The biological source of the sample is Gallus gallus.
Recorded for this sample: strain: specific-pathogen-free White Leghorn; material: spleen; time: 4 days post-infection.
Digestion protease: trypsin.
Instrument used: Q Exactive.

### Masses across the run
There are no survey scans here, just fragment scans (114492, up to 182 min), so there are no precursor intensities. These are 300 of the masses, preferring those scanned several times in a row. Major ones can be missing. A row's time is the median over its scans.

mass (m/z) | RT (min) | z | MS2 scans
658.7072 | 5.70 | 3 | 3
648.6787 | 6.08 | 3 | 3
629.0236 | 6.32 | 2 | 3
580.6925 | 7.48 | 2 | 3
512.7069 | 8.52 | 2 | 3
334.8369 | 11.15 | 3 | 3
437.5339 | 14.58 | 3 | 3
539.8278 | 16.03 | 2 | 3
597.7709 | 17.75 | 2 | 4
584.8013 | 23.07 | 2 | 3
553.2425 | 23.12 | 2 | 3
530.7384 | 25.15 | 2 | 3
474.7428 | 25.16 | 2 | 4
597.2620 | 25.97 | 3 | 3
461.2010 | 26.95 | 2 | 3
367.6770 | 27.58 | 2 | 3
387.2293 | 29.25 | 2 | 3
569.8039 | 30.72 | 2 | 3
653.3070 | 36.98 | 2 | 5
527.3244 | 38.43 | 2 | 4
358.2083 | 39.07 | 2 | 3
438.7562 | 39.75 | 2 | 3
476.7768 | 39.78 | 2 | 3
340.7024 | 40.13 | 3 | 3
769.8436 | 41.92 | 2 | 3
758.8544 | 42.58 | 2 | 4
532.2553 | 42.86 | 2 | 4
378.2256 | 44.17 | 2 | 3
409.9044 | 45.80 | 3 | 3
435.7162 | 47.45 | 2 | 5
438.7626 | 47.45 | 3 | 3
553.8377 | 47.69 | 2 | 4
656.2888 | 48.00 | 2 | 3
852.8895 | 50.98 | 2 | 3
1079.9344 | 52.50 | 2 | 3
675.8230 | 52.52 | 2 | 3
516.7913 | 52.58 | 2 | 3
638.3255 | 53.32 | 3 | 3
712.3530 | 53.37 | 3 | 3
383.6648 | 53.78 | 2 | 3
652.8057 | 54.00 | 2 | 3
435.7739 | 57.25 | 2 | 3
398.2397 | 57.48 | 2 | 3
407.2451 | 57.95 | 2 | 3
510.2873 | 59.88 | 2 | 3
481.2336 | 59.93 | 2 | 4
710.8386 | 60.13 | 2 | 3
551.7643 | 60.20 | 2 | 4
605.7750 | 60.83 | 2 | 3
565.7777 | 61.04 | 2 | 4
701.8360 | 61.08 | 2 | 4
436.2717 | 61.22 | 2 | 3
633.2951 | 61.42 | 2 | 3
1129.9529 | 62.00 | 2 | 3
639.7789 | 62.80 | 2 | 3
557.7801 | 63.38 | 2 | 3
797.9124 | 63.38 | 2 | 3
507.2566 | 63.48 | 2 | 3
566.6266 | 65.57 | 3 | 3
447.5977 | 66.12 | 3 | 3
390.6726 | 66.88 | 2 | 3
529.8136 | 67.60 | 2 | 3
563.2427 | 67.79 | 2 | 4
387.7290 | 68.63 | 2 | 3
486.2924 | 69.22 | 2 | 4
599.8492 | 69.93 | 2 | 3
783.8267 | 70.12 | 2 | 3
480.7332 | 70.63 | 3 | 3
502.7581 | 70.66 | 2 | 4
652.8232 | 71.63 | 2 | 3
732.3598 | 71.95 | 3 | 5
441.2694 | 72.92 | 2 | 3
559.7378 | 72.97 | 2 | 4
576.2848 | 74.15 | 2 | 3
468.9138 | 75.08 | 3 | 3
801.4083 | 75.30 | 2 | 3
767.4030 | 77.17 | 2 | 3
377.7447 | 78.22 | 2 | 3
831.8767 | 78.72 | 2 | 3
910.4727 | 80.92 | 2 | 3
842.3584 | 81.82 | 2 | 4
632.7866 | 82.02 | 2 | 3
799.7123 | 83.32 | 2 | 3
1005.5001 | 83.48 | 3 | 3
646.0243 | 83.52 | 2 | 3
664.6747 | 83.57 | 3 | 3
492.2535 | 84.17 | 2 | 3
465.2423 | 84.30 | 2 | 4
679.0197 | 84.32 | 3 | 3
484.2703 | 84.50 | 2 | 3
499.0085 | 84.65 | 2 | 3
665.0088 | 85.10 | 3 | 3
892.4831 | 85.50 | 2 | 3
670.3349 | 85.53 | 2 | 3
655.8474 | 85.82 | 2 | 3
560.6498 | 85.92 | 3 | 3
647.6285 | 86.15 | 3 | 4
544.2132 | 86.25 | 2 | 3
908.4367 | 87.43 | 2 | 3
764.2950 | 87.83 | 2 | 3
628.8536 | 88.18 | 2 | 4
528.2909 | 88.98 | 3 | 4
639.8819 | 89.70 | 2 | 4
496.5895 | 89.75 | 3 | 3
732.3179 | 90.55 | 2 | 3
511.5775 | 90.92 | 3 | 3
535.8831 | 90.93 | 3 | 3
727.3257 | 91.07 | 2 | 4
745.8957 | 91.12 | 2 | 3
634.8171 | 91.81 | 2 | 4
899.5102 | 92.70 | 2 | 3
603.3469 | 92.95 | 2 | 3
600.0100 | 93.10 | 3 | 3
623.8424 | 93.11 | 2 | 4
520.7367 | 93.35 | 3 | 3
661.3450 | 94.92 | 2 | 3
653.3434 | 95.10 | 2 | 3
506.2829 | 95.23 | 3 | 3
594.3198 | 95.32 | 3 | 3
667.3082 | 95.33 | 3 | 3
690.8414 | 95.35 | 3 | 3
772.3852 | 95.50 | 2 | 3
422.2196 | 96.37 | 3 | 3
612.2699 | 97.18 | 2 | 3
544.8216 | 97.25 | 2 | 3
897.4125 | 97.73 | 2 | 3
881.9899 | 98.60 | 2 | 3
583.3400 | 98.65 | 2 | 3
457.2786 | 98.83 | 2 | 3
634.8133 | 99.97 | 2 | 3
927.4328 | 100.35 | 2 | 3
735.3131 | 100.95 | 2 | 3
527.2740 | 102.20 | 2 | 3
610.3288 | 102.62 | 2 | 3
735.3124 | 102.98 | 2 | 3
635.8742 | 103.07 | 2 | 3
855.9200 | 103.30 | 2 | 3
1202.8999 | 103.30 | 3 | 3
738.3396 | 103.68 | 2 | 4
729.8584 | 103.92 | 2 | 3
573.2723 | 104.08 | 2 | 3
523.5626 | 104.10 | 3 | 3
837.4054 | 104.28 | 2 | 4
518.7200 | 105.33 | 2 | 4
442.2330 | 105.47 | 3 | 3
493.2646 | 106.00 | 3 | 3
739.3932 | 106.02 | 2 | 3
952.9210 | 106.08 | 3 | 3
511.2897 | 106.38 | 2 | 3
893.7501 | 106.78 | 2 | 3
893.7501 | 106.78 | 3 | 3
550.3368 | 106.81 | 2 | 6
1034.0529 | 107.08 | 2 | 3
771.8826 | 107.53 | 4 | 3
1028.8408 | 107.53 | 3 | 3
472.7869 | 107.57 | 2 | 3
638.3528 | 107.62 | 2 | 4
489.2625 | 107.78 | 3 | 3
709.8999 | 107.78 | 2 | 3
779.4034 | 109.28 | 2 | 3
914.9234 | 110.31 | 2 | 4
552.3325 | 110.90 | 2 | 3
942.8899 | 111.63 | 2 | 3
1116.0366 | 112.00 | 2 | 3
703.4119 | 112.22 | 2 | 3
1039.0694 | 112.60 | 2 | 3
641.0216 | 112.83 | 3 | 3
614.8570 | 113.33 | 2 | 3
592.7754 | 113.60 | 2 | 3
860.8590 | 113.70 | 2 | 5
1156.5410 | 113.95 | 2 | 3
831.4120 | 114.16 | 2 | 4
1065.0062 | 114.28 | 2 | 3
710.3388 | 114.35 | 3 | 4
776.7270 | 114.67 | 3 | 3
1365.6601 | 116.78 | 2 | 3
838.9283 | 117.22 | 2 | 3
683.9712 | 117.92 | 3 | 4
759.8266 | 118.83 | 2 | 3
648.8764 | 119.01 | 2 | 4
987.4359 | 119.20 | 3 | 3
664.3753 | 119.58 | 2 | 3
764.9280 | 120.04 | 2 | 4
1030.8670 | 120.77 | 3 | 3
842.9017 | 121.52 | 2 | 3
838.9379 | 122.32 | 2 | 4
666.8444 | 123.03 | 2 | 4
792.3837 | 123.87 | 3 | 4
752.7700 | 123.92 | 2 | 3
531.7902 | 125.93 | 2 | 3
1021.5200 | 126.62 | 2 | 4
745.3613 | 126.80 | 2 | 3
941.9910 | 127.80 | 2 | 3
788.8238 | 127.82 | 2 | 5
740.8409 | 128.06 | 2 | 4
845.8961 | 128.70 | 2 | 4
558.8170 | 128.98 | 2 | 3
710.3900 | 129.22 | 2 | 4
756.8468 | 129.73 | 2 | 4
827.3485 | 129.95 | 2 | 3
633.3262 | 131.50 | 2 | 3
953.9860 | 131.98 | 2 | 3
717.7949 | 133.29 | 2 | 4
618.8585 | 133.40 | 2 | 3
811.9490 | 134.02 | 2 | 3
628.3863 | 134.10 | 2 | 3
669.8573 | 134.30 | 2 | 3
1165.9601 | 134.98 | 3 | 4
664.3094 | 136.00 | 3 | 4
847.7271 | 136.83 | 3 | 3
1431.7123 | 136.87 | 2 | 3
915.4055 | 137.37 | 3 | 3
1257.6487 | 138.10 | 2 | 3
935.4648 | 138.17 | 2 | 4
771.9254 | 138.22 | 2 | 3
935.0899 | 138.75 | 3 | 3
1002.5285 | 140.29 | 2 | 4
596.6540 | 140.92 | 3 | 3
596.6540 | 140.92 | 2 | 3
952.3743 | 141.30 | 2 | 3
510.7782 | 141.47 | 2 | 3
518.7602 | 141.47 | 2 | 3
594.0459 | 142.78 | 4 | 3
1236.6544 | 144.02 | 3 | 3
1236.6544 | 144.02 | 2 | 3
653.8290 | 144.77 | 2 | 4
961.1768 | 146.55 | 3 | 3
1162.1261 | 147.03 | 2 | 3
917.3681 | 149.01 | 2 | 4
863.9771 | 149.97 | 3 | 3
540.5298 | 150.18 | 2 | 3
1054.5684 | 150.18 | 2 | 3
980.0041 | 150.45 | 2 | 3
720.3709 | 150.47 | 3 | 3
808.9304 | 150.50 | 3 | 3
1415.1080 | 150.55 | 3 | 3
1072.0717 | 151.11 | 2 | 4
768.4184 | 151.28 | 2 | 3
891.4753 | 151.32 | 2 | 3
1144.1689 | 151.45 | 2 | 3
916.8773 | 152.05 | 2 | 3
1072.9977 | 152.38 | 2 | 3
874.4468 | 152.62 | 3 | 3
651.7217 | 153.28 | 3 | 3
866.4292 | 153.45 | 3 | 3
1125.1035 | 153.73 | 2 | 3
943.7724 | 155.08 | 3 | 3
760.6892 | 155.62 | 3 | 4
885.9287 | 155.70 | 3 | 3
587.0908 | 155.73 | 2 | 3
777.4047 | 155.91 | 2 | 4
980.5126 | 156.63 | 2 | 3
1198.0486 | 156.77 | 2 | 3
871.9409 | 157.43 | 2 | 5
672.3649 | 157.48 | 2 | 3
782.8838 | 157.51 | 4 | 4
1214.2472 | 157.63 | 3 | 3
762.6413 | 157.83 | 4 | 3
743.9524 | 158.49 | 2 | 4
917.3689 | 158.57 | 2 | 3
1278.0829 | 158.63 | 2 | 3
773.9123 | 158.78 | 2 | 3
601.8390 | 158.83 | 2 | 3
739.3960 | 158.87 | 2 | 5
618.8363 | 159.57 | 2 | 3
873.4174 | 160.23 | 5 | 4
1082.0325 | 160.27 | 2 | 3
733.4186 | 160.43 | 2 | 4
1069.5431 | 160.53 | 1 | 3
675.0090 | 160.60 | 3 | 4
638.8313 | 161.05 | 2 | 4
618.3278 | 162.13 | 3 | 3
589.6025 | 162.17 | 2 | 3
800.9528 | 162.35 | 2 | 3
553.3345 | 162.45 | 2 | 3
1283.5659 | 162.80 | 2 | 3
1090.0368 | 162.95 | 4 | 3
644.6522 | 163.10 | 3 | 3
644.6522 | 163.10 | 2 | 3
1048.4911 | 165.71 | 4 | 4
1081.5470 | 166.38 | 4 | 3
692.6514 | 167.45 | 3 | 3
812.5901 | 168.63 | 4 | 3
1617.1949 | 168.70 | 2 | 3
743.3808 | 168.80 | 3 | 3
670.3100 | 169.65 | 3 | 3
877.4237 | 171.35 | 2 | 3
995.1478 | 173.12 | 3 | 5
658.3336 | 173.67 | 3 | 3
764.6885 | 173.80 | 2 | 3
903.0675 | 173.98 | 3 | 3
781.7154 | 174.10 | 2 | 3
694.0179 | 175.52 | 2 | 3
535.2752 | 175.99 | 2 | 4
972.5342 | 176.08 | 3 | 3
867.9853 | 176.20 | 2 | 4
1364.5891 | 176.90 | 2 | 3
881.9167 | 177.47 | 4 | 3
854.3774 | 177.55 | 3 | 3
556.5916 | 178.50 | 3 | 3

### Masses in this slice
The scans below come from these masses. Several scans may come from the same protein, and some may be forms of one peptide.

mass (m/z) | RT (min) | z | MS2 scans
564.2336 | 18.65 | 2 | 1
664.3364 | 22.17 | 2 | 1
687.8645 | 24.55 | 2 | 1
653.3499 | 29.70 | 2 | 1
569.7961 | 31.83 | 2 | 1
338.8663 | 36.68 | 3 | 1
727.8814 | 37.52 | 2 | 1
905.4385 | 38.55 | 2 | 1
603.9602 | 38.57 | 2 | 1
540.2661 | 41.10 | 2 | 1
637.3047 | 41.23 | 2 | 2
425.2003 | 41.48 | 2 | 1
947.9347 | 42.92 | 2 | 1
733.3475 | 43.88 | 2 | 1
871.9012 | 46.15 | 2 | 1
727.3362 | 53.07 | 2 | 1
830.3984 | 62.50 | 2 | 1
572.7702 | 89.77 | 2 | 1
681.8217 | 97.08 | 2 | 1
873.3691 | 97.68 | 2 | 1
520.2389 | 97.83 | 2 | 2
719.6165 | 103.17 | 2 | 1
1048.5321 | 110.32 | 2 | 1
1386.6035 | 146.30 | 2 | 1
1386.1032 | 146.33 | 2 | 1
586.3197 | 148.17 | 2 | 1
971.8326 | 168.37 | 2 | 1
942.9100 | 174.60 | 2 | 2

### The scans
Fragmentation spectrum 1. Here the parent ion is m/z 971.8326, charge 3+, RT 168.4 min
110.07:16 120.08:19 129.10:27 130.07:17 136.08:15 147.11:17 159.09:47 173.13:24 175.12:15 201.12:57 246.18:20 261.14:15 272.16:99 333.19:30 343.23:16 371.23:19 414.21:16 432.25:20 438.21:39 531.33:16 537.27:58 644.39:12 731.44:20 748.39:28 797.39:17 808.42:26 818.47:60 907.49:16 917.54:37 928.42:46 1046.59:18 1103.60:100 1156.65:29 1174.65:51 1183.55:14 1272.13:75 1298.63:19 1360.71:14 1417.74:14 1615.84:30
Peak identities: [(175.12, "y(1)"), (333.19, "y(3)"), (432.25, "y(4)"), (531.33, "y(5)"), (731.44, "y(7)"), (818.47, "y(8)"), (917.54, "y(9)"), (1046.59, "y(10)"), (1103.60, "y(11)"), (1174.65, "y(12)"), (1360.71, "y(13)"), (1417.74, "y(14)"), (1615.84, "y(16)"), (1272.13, "y(25) 2+"), (201.12, "b(2)"), (272.16, "b(3)"), (371.23, "b(4)"), (808.42, "b(9)"), (907.49, "b(10)"), (1298.63, "b(13)"), (173.13, "a(2)"), (343.23, "a(4)"), (136.08, "immonium Y"), (159.09, "immonium W")]
Candidate peptides:
1. SLAVPPGADVPYMPTGWAGEVSSLVVGTR, probability 0.99

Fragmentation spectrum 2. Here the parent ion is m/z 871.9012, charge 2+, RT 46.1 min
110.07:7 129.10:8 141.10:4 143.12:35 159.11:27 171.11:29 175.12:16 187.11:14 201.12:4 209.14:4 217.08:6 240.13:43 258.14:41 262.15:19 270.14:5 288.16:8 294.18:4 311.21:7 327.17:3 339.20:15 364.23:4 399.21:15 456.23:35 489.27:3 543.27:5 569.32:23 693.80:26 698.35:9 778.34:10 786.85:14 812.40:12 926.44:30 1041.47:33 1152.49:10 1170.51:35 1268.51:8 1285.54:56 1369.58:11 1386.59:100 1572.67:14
Peak identities: [(175.12, "y(1)"), (262.15, "y(2)"), (399.21, "y(3)"), (456.23, "y(4)"), (569.32, "y(5)"), (698.35, "y(6)"), (812.40, "y(7)"), (926.44, "y(8)"), (1041.47, "y(9)"), (1170.51, "y(10)"), (1285.54, "y(11)"), (1386.59, "y(12)"), (693.80, "y(12) 2+"), (786.85, "y(14) 2+"), (171.11, "b(2)"), (258.14, "b(3)"), (1268.51, "y(11)-NH3"), (778.34, "y(14)-NH3 2+"), (240.13, "b(3)-H2O"), (339.20, "b(4)-H2O"), (143.12, "a(2)"), (159.11, "internal-SV-CO"), (187.11, "internal-SV"), (201.12, "internal-IS"), (217.08, "internal-TD"), (270.14, "internal-SVT-H2O"), (288.16, "internal-SVT"), (110.07, "immonium H")]
Candidate peptides:
1. GISVTDEDNNELGHSR, probability 0.99

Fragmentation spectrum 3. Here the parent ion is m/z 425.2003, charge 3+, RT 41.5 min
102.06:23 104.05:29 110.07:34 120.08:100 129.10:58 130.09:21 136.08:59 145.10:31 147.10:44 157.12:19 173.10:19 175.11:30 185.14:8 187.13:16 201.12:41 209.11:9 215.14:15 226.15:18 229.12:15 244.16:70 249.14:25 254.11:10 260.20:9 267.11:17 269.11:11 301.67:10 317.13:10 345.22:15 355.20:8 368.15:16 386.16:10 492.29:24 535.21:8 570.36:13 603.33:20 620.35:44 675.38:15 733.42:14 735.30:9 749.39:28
Peak identities: [(244.16, "y(2)"), (269.11, "b(2)"), (535.21, "b(4)"), (735.30, "b(6)"), (368.15, "b(6) 2+"), (130.09, "y(1)-NH3"), (102.06, "immonium E"), (104.05, "immonium M"), (110.07, "immonium H"), (120.08, "immonium F")]
Candidate peptides:
1. MHEHAEFFPK via the M+1 peak, probability 0.35

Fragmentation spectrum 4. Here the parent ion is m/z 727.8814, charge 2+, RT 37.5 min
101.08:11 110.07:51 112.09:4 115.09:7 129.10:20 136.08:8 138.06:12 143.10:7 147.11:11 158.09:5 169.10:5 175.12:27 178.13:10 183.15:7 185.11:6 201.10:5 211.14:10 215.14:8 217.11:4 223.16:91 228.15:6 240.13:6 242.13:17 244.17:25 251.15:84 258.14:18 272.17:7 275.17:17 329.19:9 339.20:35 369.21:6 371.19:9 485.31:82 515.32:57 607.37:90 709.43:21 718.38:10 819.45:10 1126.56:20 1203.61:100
Peak identities: [(175.12, "y(1)"), (607.37, "y(5)"), (819.45, "y(7)"), (1203.61, "y(11)"), (251.15, "b(2)"), (158.09, "y(1)-NH3"), (223.16, "a(2)"), (718.38, "precursor-H2O 2+"), (169.10, "internal-PA"), (183.15, "internal-LP-CO"), (211.14, "internal-LP"), (369.21, "internal-LPAS"), (110.07, "immonium H"), (112.09, "immonium R-NH3")]
Candidate peptides:
1. HLPASEPDPHVVR via the M+1 peak, probability 0.60

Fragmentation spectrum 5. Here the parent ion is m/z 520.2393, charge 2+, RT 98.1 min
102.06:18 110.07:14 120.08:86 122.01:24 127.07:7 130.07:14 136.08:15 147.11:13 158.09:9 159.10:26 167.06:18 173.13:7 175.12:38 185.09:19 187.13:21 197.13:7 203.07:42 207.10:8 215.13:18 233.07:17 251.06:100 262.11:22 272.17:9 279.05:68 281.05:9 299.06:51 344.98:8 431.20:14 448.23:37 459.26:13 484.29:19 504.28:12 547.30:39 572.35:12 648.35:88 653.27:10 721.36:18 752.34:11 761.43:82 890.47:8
Peak identities: [(175.12, "y(1)"), (448.23, "y(3)"), (547.30, "y(4)"), (648.35, "y(5)"), (761.43, "y(6)"), (890.47, "y(7)"), (279.05, "b(2)"), (158.09, "y(1)-NH3"), (431.20, "y(3)-NH3"), (122.01, "a(1)"), (102.06, "immonium E")]
Candidate peptides:
1. C(+45.99)ELTVWSR, probability 0.99

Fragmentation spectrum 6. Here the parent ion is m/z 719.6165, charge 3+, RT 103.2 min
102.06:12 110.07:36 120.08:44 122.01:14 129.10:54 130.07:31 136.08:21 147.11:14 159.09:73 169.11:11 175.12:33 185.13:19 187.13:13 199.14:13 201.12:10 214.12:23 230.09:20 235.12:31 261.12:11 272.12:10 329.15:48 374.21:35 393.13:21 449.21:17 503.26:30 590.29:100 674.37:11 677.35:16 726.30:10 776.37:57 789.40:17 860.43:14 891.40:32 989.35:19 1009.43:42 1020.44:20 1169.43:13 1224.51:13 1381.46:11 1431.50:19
Peak identities: [(175.12, "y(1)"), (374.21, "y(3)"), (503.26, "y(4)"), (590.29, "y(5)"), (776.37, "y(6)"), (891.40, "y(7)"), (1020.44, "y(8)"), (1169.43, "y(9)"), (1431.50, "y(11)"), (393.13, "b(3)"), (726.30, "b(6)"), (1381.46, "b(11)"), (122.01, "a(1)"), (235.12, "internal-PH"), (329.15, "internal-EAQ"), (449.21, "internal-DPHV"), (102.06, "immonium E"), (110.07, "immonium H"), (120.08, "immonium F"), (159.09, "immonium W")]
Candidate peptides:
1. C(+45.99)KDPHVDFC(+45.99)EDWSEAQR, probability 0.98

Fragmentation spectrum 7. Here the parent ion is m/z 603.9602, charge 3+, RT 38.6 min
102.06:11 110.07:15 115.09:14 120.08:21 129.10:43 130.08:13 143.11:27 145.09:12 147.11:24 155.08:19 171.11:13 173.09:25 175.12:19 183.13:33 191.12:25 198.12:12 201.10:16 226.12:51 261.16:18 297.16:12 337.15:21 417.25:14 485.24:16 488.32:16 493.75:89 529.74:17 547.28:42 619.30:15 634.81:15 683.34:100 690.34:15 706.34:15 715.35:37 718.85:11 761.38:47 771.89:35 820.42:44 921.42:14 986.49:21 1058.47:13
Peak identities: [(147.11, "y(1)"), (921.42, "y(9)"), (1058.47, "y(10)"), (529.74, "y(10) 2+"), (634.81, "y(12) 2+"), (683.34, "y(13) 2+"), (718.85, "y(14) 2+"), (102.06, "a(1)"), (173.09, "a(2)"), (110.07, "immonium H")]
Candidate peptides:
1. EAATAPPIHGDVESGTEK via the M+1 peak, probability 0.90

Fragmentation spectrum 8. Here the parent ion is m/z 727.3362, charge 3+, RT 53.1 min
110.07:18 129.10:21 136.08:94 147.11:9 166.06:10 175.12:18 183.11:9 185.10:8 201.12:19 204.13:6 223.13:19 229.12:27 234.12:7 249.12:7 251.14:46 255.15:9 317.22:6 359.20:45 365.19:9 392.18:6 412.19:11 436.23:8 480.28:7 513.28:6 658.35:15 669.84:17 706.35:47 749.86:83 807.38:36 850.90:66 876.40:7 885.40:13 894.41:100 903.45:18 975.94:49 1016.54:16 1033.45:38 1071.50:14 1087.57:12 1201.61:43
Peak identities: [(175.12, "y(1)"), (359.20, "y(3)"), (658.35, "y(6)"), (1071.50, "y(10)"), (706.35, "y(13) 2+"), (749.86, "y(14) 2+"), (807.38, "y(15) 2+"), (850.90, "y(16) 2+"), (894.41, "y(17) 2+"), (975.94, "y(18) 2+"), (1033.45, "y(19) 2+"), (229.12, "b(2)"), (392.18, "b(3)"), (255.15, "y(2)-NH3"), (885.40, "y(17)-H2O 2+"), (201.12, "a(2)"), (136.08, "immonium Y")]
Candidate peptides:
1. LDYSSDSPSRPNSDIADSPR via the M+1 peak, probability 0.99

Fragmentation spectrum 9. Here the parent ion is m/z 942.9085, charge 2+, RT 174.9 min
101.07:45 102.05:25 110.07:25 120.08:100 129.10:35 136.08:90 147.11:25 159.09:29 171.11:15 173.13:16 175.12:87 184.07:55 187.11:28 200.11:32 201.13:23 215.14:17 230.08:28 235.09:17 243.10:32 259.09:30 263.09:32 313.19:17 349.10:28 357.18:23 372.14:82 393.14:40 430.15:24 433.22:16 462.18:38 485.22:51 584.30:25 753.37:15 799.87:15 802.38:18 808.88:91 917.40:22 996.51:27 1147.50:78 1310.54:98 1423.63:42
Peak identities: [(175.12, "y(1)"), (802.38, "y(6)"), (917.40, "y(7)"), (1147.50, "y(9)"), (1310.54, "y(10)"), (1423.63, "y(11)"), (263.09, "b(2)"), (462.18, "b(4)"), (235.09, "a(2)"), (313.19, "internal-AQL"), (349.10, "internal-C(+45.99)AQ"), (101.07, "immonium Q"), (136.08, "immonium Y")]
Candidate peptides:
1. LC(+45.99)AQLYTEDSVYYDR, probability 0.99

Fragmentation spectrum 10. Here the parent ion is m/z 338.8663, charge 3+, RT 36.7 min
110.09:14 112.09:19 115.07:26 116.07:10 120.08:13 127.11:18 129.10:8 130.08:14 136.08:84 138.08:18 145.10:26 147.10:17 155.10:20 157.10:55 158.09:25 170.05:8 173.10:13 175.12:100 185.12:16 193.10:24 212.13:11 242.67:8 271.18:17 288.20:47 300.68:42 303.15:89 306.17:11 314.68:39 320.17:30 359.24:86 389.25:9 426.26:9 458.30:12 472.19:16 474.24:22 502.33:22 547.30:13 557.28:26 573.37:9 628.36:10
Peak identities: none
Candidate peptides: none found

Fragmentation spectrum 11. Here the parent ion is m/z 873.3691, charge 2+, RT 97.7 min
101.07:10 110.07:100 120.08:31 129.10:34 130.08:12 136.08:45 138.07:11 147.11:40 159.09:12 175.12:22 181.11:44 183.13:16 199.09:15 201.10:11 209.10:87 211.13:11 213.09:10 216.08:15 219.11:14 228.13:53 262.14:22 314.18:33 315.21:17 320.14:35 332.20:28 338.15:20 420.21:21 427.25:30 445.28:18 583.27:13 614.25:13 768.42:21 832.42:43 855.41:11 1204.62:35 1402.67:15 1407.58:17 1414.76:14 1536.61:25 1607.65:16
Peak identities: [(147.11, "y(1)"), (262.14, "y(2)"), (420.21, "y(4)"), (583.27, "y(5)"), (1407.58, "y(12)"), (1536.61, "y(13)"), (1607.65, "y(14)"), (209.10, "b(2)"), (338.15, "b(3)"), (614.25, "b(5)"), (129.10, "y(1)-H2O"), (320.14, "b(3)-H2O"), (181.11, "a(2)"), (101.07, "immonium Q"), (110.07, "immonium H"), (120.08, "immonium F"), (136.08, "immonium Y")]
Candidate peptides:
1. HAEFESLC(+45.99)AQYSADK via the M+1 peak, probability 0.99

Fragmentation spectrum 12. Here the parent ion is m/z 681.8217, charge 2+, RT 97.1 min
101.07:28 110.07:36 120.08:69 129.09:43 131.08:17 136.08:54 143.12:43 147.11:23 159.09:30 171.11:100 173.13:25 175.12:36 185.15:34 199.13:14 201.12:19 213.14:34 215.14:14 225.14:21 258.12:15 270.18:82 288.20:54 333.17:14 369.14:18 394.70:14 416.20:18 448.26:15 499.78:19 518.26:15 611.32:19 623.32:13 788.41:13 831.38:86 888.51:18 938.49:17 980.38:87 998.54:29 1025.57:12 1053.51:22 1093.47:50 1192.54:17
Peak identities: [(175.12, "y(1)"), (288.20, "y(2)"), (518.26, "y(4)"), (831.38, "y(7)"), (416.20, "y(7) 2+"), (980.38, "y(8)"), (1093.47, "y(9)"), (1192.54, "y(10)"), (171.11, "b(2)"), (270.18, "b(3)"), (143.12, "a(2)")]
Candidate peptides:
1. AVVIC(+45.99)PTDDDLR, probability 0.99

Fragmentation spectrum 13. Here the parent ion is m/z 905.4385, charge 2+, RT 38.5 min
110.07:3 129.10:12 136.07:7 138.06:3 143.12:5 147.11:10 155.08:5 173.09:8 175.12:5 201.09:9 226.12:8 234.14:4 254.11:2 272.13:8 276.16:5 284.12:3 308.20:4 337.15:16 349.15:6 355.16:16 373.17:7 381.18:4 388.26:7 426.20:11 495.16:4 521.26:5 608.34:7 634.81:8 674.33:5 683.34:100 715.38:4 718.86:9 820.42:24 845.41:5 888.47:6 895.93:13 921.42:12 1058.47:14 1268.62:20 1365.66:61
Peak identities: [(147.11, "y(1)"), (276.16, "y(2)"), (521.26, "y(5)"), (921.42, "y(9)"), (1058.47, "y(10)"), (1268.62, "y(12)"), (634.81, "y(12) 2+"), (1365.66, "y(13)"), (683.34, "y(13) 2+"), (718.86, "y(14) 2+"), (201.09, "b(2)"), (272.13, "b(3)"), (373.17, "b(4)"), (888.47, "b(9)"), (129.10, "y(1)-H2O"), (674.33, "y(13)-H2O 2+"), (254.11, "b(3)-H2O"), (355.16, "b(4)-H2O"), (426.20, "b(5)-H2O"), (173.09, "a(2)"), (895.93, "precursor-H2O 2+"), (308.20, "internal-PPI"), (110.07, "immonium H")]
Candidate peptides:
1. EAATAPPIHGDVESGTEK via the M+1 peak, probability 0.99

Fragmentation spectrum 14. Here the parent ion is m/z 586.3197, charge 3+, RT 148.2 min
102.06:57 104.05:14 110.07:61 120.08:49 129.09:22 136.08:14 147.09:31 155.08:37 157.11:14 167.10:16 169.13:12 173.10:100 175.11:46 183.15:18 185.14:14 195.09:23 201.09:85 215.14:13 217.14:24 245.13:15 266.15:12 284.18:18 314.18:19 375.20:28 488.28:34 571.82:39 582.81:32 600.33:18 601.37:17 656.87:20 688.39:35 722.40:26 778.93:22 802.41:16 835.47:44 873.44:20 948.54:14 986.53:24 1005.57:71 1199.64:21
Peak identities: [(375.20, "y(3)"), (488.28, "y(4)"), (601.37, "y(5)"), (688.39, "y(6)"), (835.47, "y(7)"), (948.54, "y(8)"), (1005.57, "y(9)"), (571.82, "y(10) 2+"), (1199.64, "y(11)"), (600.33, "y(11) 2+"), (656.87, "y(12) 2+"), (722.40, "y(13) 2+"), (778.93, "y(14) 2+"), (201.09, "b(2)"), (314.18, "b(3)"), (195.09, "internal-GH"), (217.14, "internal-IM-CO"), (245.13, "internal-IM"), (102.06, "immonium E"), (104.05, "immonium M"), (110.07, "immonium H"), (120.08, "immonium F")]
Candidate peptides:
1. AEIMLGHGLFSLLAER, probability 0.99

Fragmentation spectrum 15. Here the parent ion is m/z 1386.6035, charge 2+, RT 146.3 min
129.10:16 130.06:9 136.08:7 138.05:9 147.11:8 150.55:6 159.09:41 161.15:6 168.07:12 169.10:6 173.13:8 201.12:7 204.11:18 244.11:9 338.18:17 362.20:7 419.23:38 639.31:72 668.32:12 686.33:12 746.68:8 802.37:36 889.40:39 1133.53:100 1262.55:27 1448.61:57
Peak identities: [(147.11, "y(1)"), (362.20, "y(4)"), (419.23, "y(5)"), (639.31, "y(7)"), (802.37, "y(8)"), (889.40, "y(9)"), (1133.53, "y(11)"), (1262.55, "y(12)"), (1448.61, "y(14)"), (129.10, "a(2)"), (173.13, "internal-SL-CO"), (201.12, "internal-SL"), (244.11, "internal-GW"), (136.08, "immonium Y"), (159.09, "immonium W")]
Candidate peptides:
1. VGWSLDSC(+45.99)STQLGEEPFSYGYGGTGK via the M+1 peak, probability 0.90

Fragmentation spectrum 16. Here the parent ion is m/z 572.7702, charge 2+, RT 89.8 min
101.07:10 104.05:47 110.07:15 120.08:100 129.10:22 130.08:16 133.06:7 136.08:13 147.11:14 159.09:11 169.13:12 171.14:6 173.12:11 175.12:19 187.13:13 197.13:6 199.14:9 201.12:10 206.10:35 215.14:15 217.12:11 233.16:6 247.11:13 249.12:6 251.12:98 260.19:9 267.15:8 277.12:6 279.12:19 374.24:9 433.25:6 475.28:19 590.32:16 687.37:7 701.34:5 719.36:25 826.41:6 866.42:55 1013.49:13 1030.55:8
Peak identities: [(147.11, "y(1)"), (260.19, "y(2)"), (374.24, "y(3)"), (590.32, "y(5)"), (719.36, "y(6)"), (866.42, "y(7)"), (1013.49, "y(8)"), (279.12, "b(2)"), (130.08, "y(1)-NH3"), (251.12, "a(2)"), (249.12, "internal-FE-CO"), (277.12, "internal-FE"), (104.05, "immonium M"), (120.08, "immonium F")]
Candidate peptides:
1. MFFEDTNLK, probability 0.99

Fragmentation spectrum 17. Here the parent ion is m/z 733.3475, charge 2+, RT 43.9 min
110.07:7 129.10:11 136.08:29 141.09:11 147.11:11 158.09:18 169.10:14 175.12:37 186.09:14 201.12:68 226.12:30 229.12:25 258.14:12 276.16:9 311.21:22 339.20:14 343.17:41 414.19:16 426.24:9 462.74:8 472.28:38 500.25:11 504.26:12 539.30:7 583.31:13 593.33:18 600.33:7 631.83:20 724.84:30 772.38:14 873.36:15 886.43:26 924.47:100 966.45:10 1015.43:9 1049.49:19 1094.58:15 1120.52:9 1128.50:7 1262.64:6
Peak identities: [(175.12, "y(1)"), (593.33, "y(5)"), (966.45, "y(8)"), (500.25, "b(4)"), (873.36, "b(7)"), (1015.43, "b(9)"), (1128.50, "b(10)"), (158.09, "y(1)-NH3"), (724.84, "precursor-NH3 2+"), (136.08, "immonium Y")]
Candidate peptides:
1. REVDEEDAALYR, probability 0.90
Probably co-isolated: DINAYNGDQPVEK (2+, m/z 731.84): b(2) 229.12, y(2) 276.16, y(4) 472.28, y(5) 600.33, y(7) 772.38, y(8) 886.43, y(9) 1049.49, y(10) 1120.52

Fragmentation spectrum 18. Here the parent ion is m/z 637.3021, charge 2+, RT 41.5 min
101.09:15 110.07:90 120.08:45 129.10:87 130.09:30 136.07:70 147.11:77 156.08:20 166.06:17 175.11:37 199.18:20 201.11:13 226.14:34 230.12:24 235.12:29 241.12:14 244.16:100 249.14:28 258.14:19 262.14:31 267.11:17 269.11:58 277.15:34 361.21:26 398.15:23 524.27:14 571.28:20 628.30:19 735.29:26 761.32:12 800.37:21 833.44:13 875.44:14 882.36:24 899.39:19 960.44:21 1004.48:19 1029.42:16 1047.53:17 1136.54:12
Peak identities: [(147.11, "y(1)"), (244.16, "y(2)"), (875.44, "y(7)"), (1004.48, "y(8)"), (571.28, "y(9) 2+"), (269.11, "b(2)"), (398.15, "b(3)"), (735.29, "b(6)"), (882.36, "b(7)"), (1029.42, "b(8)"), (129.10, "y(1)-H2O"), (130.09, "y(1)-NH3"), (267.11, "internal-HE"), (110.07, "immonium H"), (120.08, "immonium F")]
Candidate peptides:
1. MHEHAEFFPK via the M+1 peak, probability 0.90

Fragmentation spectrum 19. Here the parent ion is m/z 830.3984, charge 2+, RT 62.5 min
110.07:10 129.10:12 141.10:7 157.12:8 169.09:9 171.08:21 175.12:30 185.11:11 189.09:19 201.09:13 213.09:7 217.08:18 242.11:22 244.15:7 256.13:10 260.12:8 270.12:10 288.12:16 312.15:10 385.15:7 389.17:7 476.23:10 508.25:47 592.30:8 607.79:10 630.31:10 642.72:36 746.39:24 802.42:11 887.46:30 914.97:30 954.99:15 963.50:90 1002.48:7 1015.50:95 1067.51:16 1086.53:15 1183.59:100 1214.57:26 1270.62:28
Peak identities: [(175.12, "y(1)"), (746.39, "y(7)"), (1015.50, "y(10)"), (508.25, "y(10) 2+"), (1086.53, "y(11)"), (1183.59, "y(12)"), (592.30, "y(12) 2+"), (1270.62, "y(13)"), (189.09, "b(2)"), (260.12, "b(3)"), (389.17, "b(4)"), (242.11, "b(3)-H2O"), (217.08, "internal-ES"), (256.13, "internal-SPA"), (288.12, "internal-SAE")]
Candidate peptides:
1. TSAESPAPGDAMQLGAR via the M+1 peak, probability 0.99

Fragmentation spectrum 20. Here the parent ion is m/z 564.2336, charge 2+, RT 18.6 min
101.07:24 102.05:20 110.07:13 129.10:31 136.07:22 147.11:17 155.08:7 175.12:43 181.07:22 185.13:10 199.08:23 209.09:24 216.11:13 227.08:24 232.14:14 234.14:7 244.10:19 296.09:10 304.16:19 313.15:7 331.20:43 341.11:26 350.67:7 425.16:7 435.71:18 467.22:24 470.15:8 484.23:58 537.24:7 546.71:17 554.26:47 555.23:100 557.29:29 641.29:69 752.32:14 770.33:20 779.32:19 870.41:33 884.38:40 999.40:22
Peak identities: [(175.12, "y(1)"), (304.16, "y(2)"), (467.22, "y(3)"), (554.26, "y(4)"), (641.29, "y(5)"), (770.33, "y(6)"), (884.38, "y(7)"), (999.40, "y(8)"), (752.32, "y(6)-H2O"), (341.11, "b(3)-NH3"), (470.15, "b(4)-NH3"), (101.07, "a(1)"), (555.23, "precursor-H2O 2+"), (102.05, "immonium E"), (136.07, "immonium Y")]
Candidate peptides:
1. QDNESSYER, probability 0.99

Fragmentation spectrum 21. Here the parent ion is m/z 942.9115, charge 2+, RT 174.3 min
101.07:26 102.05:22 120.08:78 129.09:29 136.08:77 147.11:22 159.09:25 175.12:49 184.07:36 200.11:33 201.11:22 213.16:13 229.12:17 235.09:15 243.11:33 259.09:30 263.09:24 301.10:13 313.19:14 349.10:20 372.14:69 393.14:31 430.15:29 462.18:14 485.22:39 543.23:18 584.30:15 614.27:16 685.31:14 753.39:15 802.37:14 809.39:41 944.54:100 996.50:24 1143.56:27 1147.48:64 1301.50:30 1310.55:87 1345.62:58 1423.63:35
Same precursor as scan 9. The peaks in common include that scan's b(2), b(4), y(1), y(6), y(9), y(10) and y(11).
Peak identities: [(175.12, "y(1)"), (802.37, "y(6)"), (1147.48, "y(9)"), (1310.55, "y(10)"), (1423.63, "y(11)"), (263.09, "b(2)"), (462.18, "b(4)"), (235.09, "a(2)"), (313.19, "internal-AQL"), (349.10, "internal-C(+45.99)AQ"), (101.07, "immonium Q"), (136.08, "immonium Y")]
Candidate peptides:
1. LC(+45.99)AQLYTEDSVYYDR, probability 0.90

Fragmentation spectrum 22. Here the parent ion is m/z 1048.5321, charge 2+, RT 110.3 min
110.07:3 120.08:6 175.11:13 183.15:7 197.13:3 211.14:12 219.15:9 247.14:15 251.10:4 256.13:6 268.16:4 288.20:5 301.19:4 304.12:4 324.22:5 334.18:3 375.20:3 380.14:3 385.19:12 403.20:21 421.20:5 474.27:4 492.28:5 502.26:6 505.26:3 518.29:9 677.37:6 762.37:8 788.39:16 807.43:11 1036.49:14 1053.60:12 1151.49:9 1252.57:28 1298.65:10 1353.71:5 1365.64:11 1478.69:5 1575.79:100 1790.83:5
Peak identities: [(288.20, "y(2)"), (518.29, "y(4)"), (1036.49, "y(9)"), (1252.57, "y(11)"), (1365.64, "y(12)"), (1575.79, "y(14)"), (788.39, "y(14) 2+"), (247.14, "b(2)"), (334.18, "b(3)"), (421.20, "b(4)"), (403.20, "b(4)-H2O"), (502.26, "b(5)-H2O"), (1790.83, "b(17)-NH3"), (219.15, "a(2)"), (183.15, "internal-PL-CO"), (197.13, "internal-VP"), (211.14, "internal-PL"), (120.08, "immonium F")]
Candidate peptides:
1. VFSSVPLITDSTSQDTEIR via the M+1 peak, probability 0.99

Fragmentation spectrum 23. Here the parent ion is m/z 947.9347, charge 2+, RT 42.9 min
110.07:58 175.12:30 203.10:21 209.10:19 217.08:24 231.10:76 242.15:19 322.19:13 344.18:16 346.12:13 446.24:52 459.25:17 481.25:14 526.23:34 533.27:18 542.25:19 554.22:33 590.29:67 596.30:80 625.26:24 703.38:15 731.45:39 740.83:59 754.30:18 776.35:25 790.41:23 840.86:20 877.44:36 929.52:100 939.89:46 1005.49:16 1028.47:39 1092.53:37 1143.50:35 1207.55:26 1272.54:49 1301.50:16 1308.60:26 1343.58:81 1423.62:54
Peak identities: [(175.12, "y(1)"), (446.24, "y(4)"), (533.27, "y(5)"), (590.29, "y(6)"), (703.38, "y(7)"), (790.41, "y(8)"), (877.44, "y(9)"), (1005.49, "y(10)"), (1092.53, "y(11)"), (1207.55, "y(12)"), (1308.60, "y(13)"), (1423.62, "y(14)"), (776.35, "y(15) 2+"), (231.10, "b(2)"), (344.18, "b(3)"), (203.10, "a(2)")]
Candidate peptides:
1. TELQDTDSQSSIGSPSSR, probability 0.99
Probably co-isolated: SEEAHAEDSVMDHHFR (2+, m/z 948.90): b(2) 217.08, y(2) 322.19, b(3) 346.12, y(3) 459.25, b(5) 554.22, y(4) 596.30, b(6) 625.26, b(7) 754.30, y(8) 1028.47, y(9) 1143.50, y(10) 1272.54, b(12) 1301.50, y(11) 1343.58

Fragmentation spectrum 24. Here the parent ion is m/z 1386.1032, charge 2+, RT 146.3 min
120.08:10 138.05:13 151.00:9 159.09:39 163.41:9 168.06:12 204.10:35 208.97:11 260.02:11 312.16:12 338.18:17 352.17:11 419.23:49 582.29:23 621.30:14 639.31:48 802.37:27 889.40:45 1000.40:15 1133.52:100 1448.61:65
Peak identities: [(419.23, "y(5)"), (582.29, "y(6)"), (639.31, "y(7)"), (802.37, "y(8)"), (889.40, "y(9)"), (1133.52, "y(11)"), (1448.61, "y(14)"), (621.30, "y(7)-H2O"), (120.08, "immonium F"), (159.09, "immonium W")]
Candidate peptides:
1. VGWSLDSC(+45.99)STQLGEEPFSYGYGGTGK, probability 0.90

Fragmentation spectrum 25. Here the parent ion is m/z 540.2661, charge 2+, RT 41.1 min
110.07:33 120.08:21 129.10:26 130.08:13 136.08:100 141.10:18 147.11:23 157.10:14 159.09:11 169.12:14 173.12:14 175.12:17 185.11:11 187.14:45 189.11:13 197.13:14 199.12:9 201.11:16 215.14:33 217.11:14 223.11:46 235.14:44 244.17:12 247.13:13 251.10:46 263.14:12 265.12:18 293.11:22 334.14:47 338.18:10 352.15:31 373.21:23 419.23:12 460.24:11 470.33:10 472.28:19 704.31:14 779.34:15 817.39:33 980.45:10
Peak identities: [(147.11, "y(1)"), (373.21, "y(3)"), (460.24, "y(4)"), (704.31, "y(6)"), (817.39, "y(7)"), (980.45, "y(8)"), (263.14, "b(2)"), (136.08, "immonium Y")]
Candidate peptides:
1. VYLDESPEK, probability 0.99

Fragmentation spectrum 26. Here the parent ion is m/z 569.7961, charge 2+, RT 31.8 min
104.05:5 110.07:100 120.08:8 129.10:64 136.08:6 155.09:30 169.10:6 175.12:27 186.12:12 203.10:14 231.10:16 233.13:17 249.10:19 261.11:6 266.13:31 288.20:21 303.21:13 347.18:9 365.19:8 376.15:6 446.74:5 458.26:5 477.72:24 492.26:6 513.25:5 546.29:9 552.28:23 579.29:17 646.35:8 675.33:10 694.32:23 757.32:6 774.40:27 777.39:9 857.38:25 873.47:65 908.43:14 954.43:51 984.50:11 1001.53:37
Peak identities: [(175.12, "y(1)"), (288.20, "y(2)"), (546.29, "y(4)"), (675.33, "y(5)"), (774.40, "y(6)"), (873.47, "y(7)"), (1001.53, "y(8)"), (266.13, "b(2)"), (365.19, "b(3)"), (984.50, "y(8)-NH3"), (492.26, "y(8)-H2O 2+"), (249.10, "b(2)-NH3"), (347.18, "b(3)-H2O"), (110.07, "immonium H")]
Candidate peptides:
1. HQVVEEEIR, probability 0.99

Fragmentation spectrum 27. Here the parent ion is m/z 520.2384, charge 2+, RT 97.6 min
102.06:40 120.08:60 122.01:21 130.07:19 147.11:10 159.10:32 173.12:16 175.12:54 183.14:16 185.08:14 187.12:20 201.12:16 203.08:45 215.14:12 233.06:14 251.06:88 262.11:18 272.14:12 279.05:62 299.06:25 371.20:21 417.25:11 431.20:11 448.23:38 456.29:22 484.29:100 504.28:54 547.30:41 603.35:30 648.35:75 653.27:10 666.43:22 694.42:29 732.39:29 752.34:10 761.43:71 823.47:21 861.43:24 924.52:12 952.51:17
The same precursor as scan 5. The peaks in common include scan 5's b(2), y(1), y(3), y(4), y(5) and y(6).
Peak identities: [(175.12, "y(1)"), (448.23, "y(3)"), (547.30, "y(4)"), (648.35, "y(5)"), (761.43, "y(6)"), (279.05, "b(2)"), (431.20, "y(3)-NH3"), (122.01, "a(1)"), (102.06, "immonium E")]
Candidate peptides:
1. C(+45.99)ELTVWSR, probability 0.99
Probably co-isolated: RDVLPLEEVSIER (3+, m/z 518.95): b(3) 371.20, y(3) 417.25, b(4) 484.29, y(4) 504.28, y(5) 603.35, b(6) 694.42, y(6) 732.39, b(7) 823.47, y(7) 861.43, b(8) 952.51

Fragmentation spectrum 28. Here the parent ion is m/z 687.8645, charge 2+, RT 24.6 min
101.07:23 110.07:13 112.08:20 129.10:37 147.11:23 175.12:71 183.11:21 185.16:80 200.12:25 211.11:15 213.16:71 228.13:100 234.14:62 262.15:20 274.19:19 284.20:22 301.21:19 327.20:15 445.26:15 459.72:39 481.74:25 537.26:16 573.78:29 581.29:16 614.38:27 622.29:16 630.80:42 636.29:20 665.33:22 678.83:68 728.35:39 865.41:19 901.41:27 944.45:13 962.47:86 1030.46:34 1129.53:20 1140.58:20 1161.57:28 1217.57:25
Peak identities: [(147.11, "y(1)"), (234.14, "y(2)"), (728.35, "y(6)"), (865.41, "y(7)"), (962.47, "y(8)"), (481.74, "y(8) 2+"), (1161.57, "y(10)"), (581.29, "y(10) 2+"), (213.16, "b(2)"), (284.20, "b(3)"), (1140.58, "b(10)"), (129.10, "y(1)-H2O"), (944.45, "y(8)-H2O"), (537.26, "y(9)-NH3 2+"), (185.16, "a(2)"), (110.07, "immonium H")]
Candidate peptides:
1. VLAQPHHELDSK via the M+1 peak, probability 0.99

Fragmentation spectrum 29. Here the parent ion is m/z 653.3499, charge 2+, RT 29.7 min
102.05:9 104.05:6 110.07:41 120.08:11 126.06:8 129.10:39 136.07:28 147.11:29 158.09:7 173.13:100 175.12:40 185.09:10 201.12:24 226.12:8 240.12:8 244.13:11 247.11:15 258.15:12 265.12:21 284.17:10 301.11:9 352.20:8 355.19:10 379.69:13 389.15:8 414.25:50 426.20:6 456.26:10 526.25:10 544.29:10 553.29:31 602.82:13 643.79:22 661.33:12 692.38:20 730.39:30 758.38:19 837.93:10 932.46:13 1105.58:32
Peak identities: [(284.17, "y(2)"), (456.26, "y(4)"), (692.38, "y(6)"), (1105.58, "y(10)"), (553.29, "y(10) 2+"), (602.82, "y(11) 2+"), (201.12, "b(2)"), (258.15, "b(3)"), (544.29, "y(10)-H2O 2+"), (173.13, "a(2)"), (301.11, "internal-GEN"), (110.07, "immonium H")]
Candidate peptides:
1. TVGENLHVTAHK, probability 0.99

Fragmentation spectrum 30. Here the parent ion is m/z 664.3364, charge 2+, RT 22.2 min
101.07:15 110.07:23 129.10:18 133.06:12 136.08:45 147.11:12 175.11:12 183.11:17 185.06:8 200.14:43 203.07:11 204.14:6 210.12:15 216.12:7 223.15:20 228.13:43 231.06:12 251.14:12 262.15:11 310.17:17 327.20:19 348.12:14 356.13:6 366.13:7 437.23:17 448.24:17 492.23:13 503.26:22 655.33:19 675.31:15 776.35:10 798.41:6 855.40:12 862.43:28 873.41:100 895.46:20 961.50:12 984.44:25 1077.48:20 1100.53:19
Peak identities: [(147.11, "y(1)"), (503.26, "y(7)"), (675.31, "y(9)"), (776.35, "y(10)"), (873.41, "y(11)"), (1100.53, "y(13)"), (228.13, "b(2)"), (327.20, "b(3)"), (984.44, "y(12)-NH3"), (492.23, "y(12)-H2O 2+"), (210.12, "b(2)-H2O"), (310.17, "b(3)-NH3"), (101.07, "a(1)"), (200.14, "a(2)"), (655.33, "precursor-H2O 2+")]
Candidate peptides:
1. QVVQPTGDGGGGAGK, probability 0.99

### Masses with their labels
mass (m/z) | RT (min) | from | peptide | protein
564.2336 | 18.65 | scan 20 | QDNESSYER | HNRNPUL1
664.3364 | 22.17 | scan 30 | QVVQPTGDGGGGAGK | LRBA
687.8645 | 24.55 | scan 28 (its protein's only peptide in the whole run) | VLAQPHHELDSK via the M+1 peak | MSI2 (rests on one peptide)
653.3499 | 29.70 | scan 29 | TVGENLHVTAHK | PTPN1
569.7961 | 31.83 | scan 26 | HQVVEEEIR | PTPN1
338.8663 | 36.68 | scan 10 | not assigned | -
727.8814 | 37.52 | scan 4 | HLPASEPDPHVVR via the M+1 peak (uncertain) | HNRNPUL1, if the peptide is right
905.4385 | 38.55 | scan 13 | EAATAPPIHGDVESGTEK via the M+1 peak | LRBA
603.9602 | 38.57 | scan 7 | EAATAPPIHGDVESGTEK via the M+1 peak | LRBA
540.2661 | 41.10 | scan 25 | VYLDESPEK | ARHGEF12
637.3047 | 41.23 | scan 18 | MHEHAEFFPK via the M+1 peak | PTPN1
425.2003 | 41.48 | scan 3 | MHEHAEFFPK via the M+1 peak (only a guess) | PTPN1, if the peptide is right
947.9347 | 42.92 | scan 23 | TELQDTDSQSSIGSPSSR | ARHGEF12
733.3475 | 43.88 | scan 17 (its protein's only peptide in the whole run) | REVDEEDAALYR | RIC8A (rests on one peptide)
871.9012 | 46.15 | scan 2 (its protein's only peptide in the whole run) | GISVTDEDNNELGHSR | SFXN2 (rests on one peptide)
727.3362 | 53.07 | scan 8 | LDYSSDSPSRPNSDIADSPR via the M+1 peak | ARHGEF12
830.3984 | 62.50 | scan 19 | TSAESPAPGDAMQLGAR via the M+1 peak | ARHGEF12
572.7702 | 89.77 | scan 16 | MFFEDTNLK | PTPN1
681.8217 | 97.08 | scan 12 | AVVIC(+45.99)PTDDDLR | HNRNPUL1
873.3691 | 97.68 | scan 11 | HAEFESLC(+45.99)AQYSADK via the M+1 peak | LRBA
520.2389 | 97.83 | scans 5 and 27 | C(+45.99)ELTVWSR | Syncollin (A0A8V0Y4I2)
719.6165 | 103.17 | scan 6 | C(+45.99)KDPHVDFC(+45.99)EDWSEAQR | EMC8
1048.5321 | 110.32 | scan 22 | VFSSVPLITDSTSQDTEIR via the M+1 peak | PTPN1
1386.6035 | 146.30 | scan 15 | VGWSLDSC(+45.99)STQLGEEPFSYGYGGTGK via the M+1 peak | HNRNPUL1
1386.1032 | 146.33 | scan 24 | VGWSLDSC(+45.99)STQLGEEPFSYGYGGTGK | HNRNPUL1
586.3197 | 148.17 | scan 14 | AEIMLGHGLFSLLAER | LRBA
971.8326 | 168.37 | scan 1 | SLAVPPGADVPYMPTGWAGEVSSLVVGTR | Syncollin (A0A8V0Y4I2)
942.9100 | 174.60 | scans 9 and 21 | LC(+45.99)AQLYTEDSVYYDR | Syncollin (A0A8V0Y4I2)

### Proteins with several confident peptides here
- Scans 1, 5, 9, 21 and 27: 3 peptides of Syncollin (A0A8V0Y4I2). These scans cover residues 32-46 and 52-88 of its 129 residues.
- Scans 7, 11, 13, 14 and 30: 4 peptides of LPS responsive beige-like anchor protein (LRBA, A0A8V0XM98). These scans cover residues 70-84, 819-834, 1041-1058 and 1965-1979 of its 2909 residues.
- Scans 8, 19, 23 and 25: 4 peptides of Rho guanine nucleotide exchange factor 12 (ARHGEF12, A0A8V1A4M4). These scans cover residues 337-356, 363-389 and 1374-1390 of its 1590 residues.
- Scans 12, 15, 20 and 24: 3 peptides of Heterogeneous nuclear ribonucleoprotein U like 1 (HNRNPUL1, A0A8V0Y631). These scans cover residues 78-86, 379-404 and 623-634 of its 821 residues. Scan 4 may belong here too.
- Scans 16, 18, 22, 26 and 29: 5 peptides of Tyrosine-protein phosphatase non-receptor type 1 (PTPN1, O13016). These scans cover residues 133-141, 324-342, 357-375 and 378-389 of its 434 residues. Scan 3 may belong here too.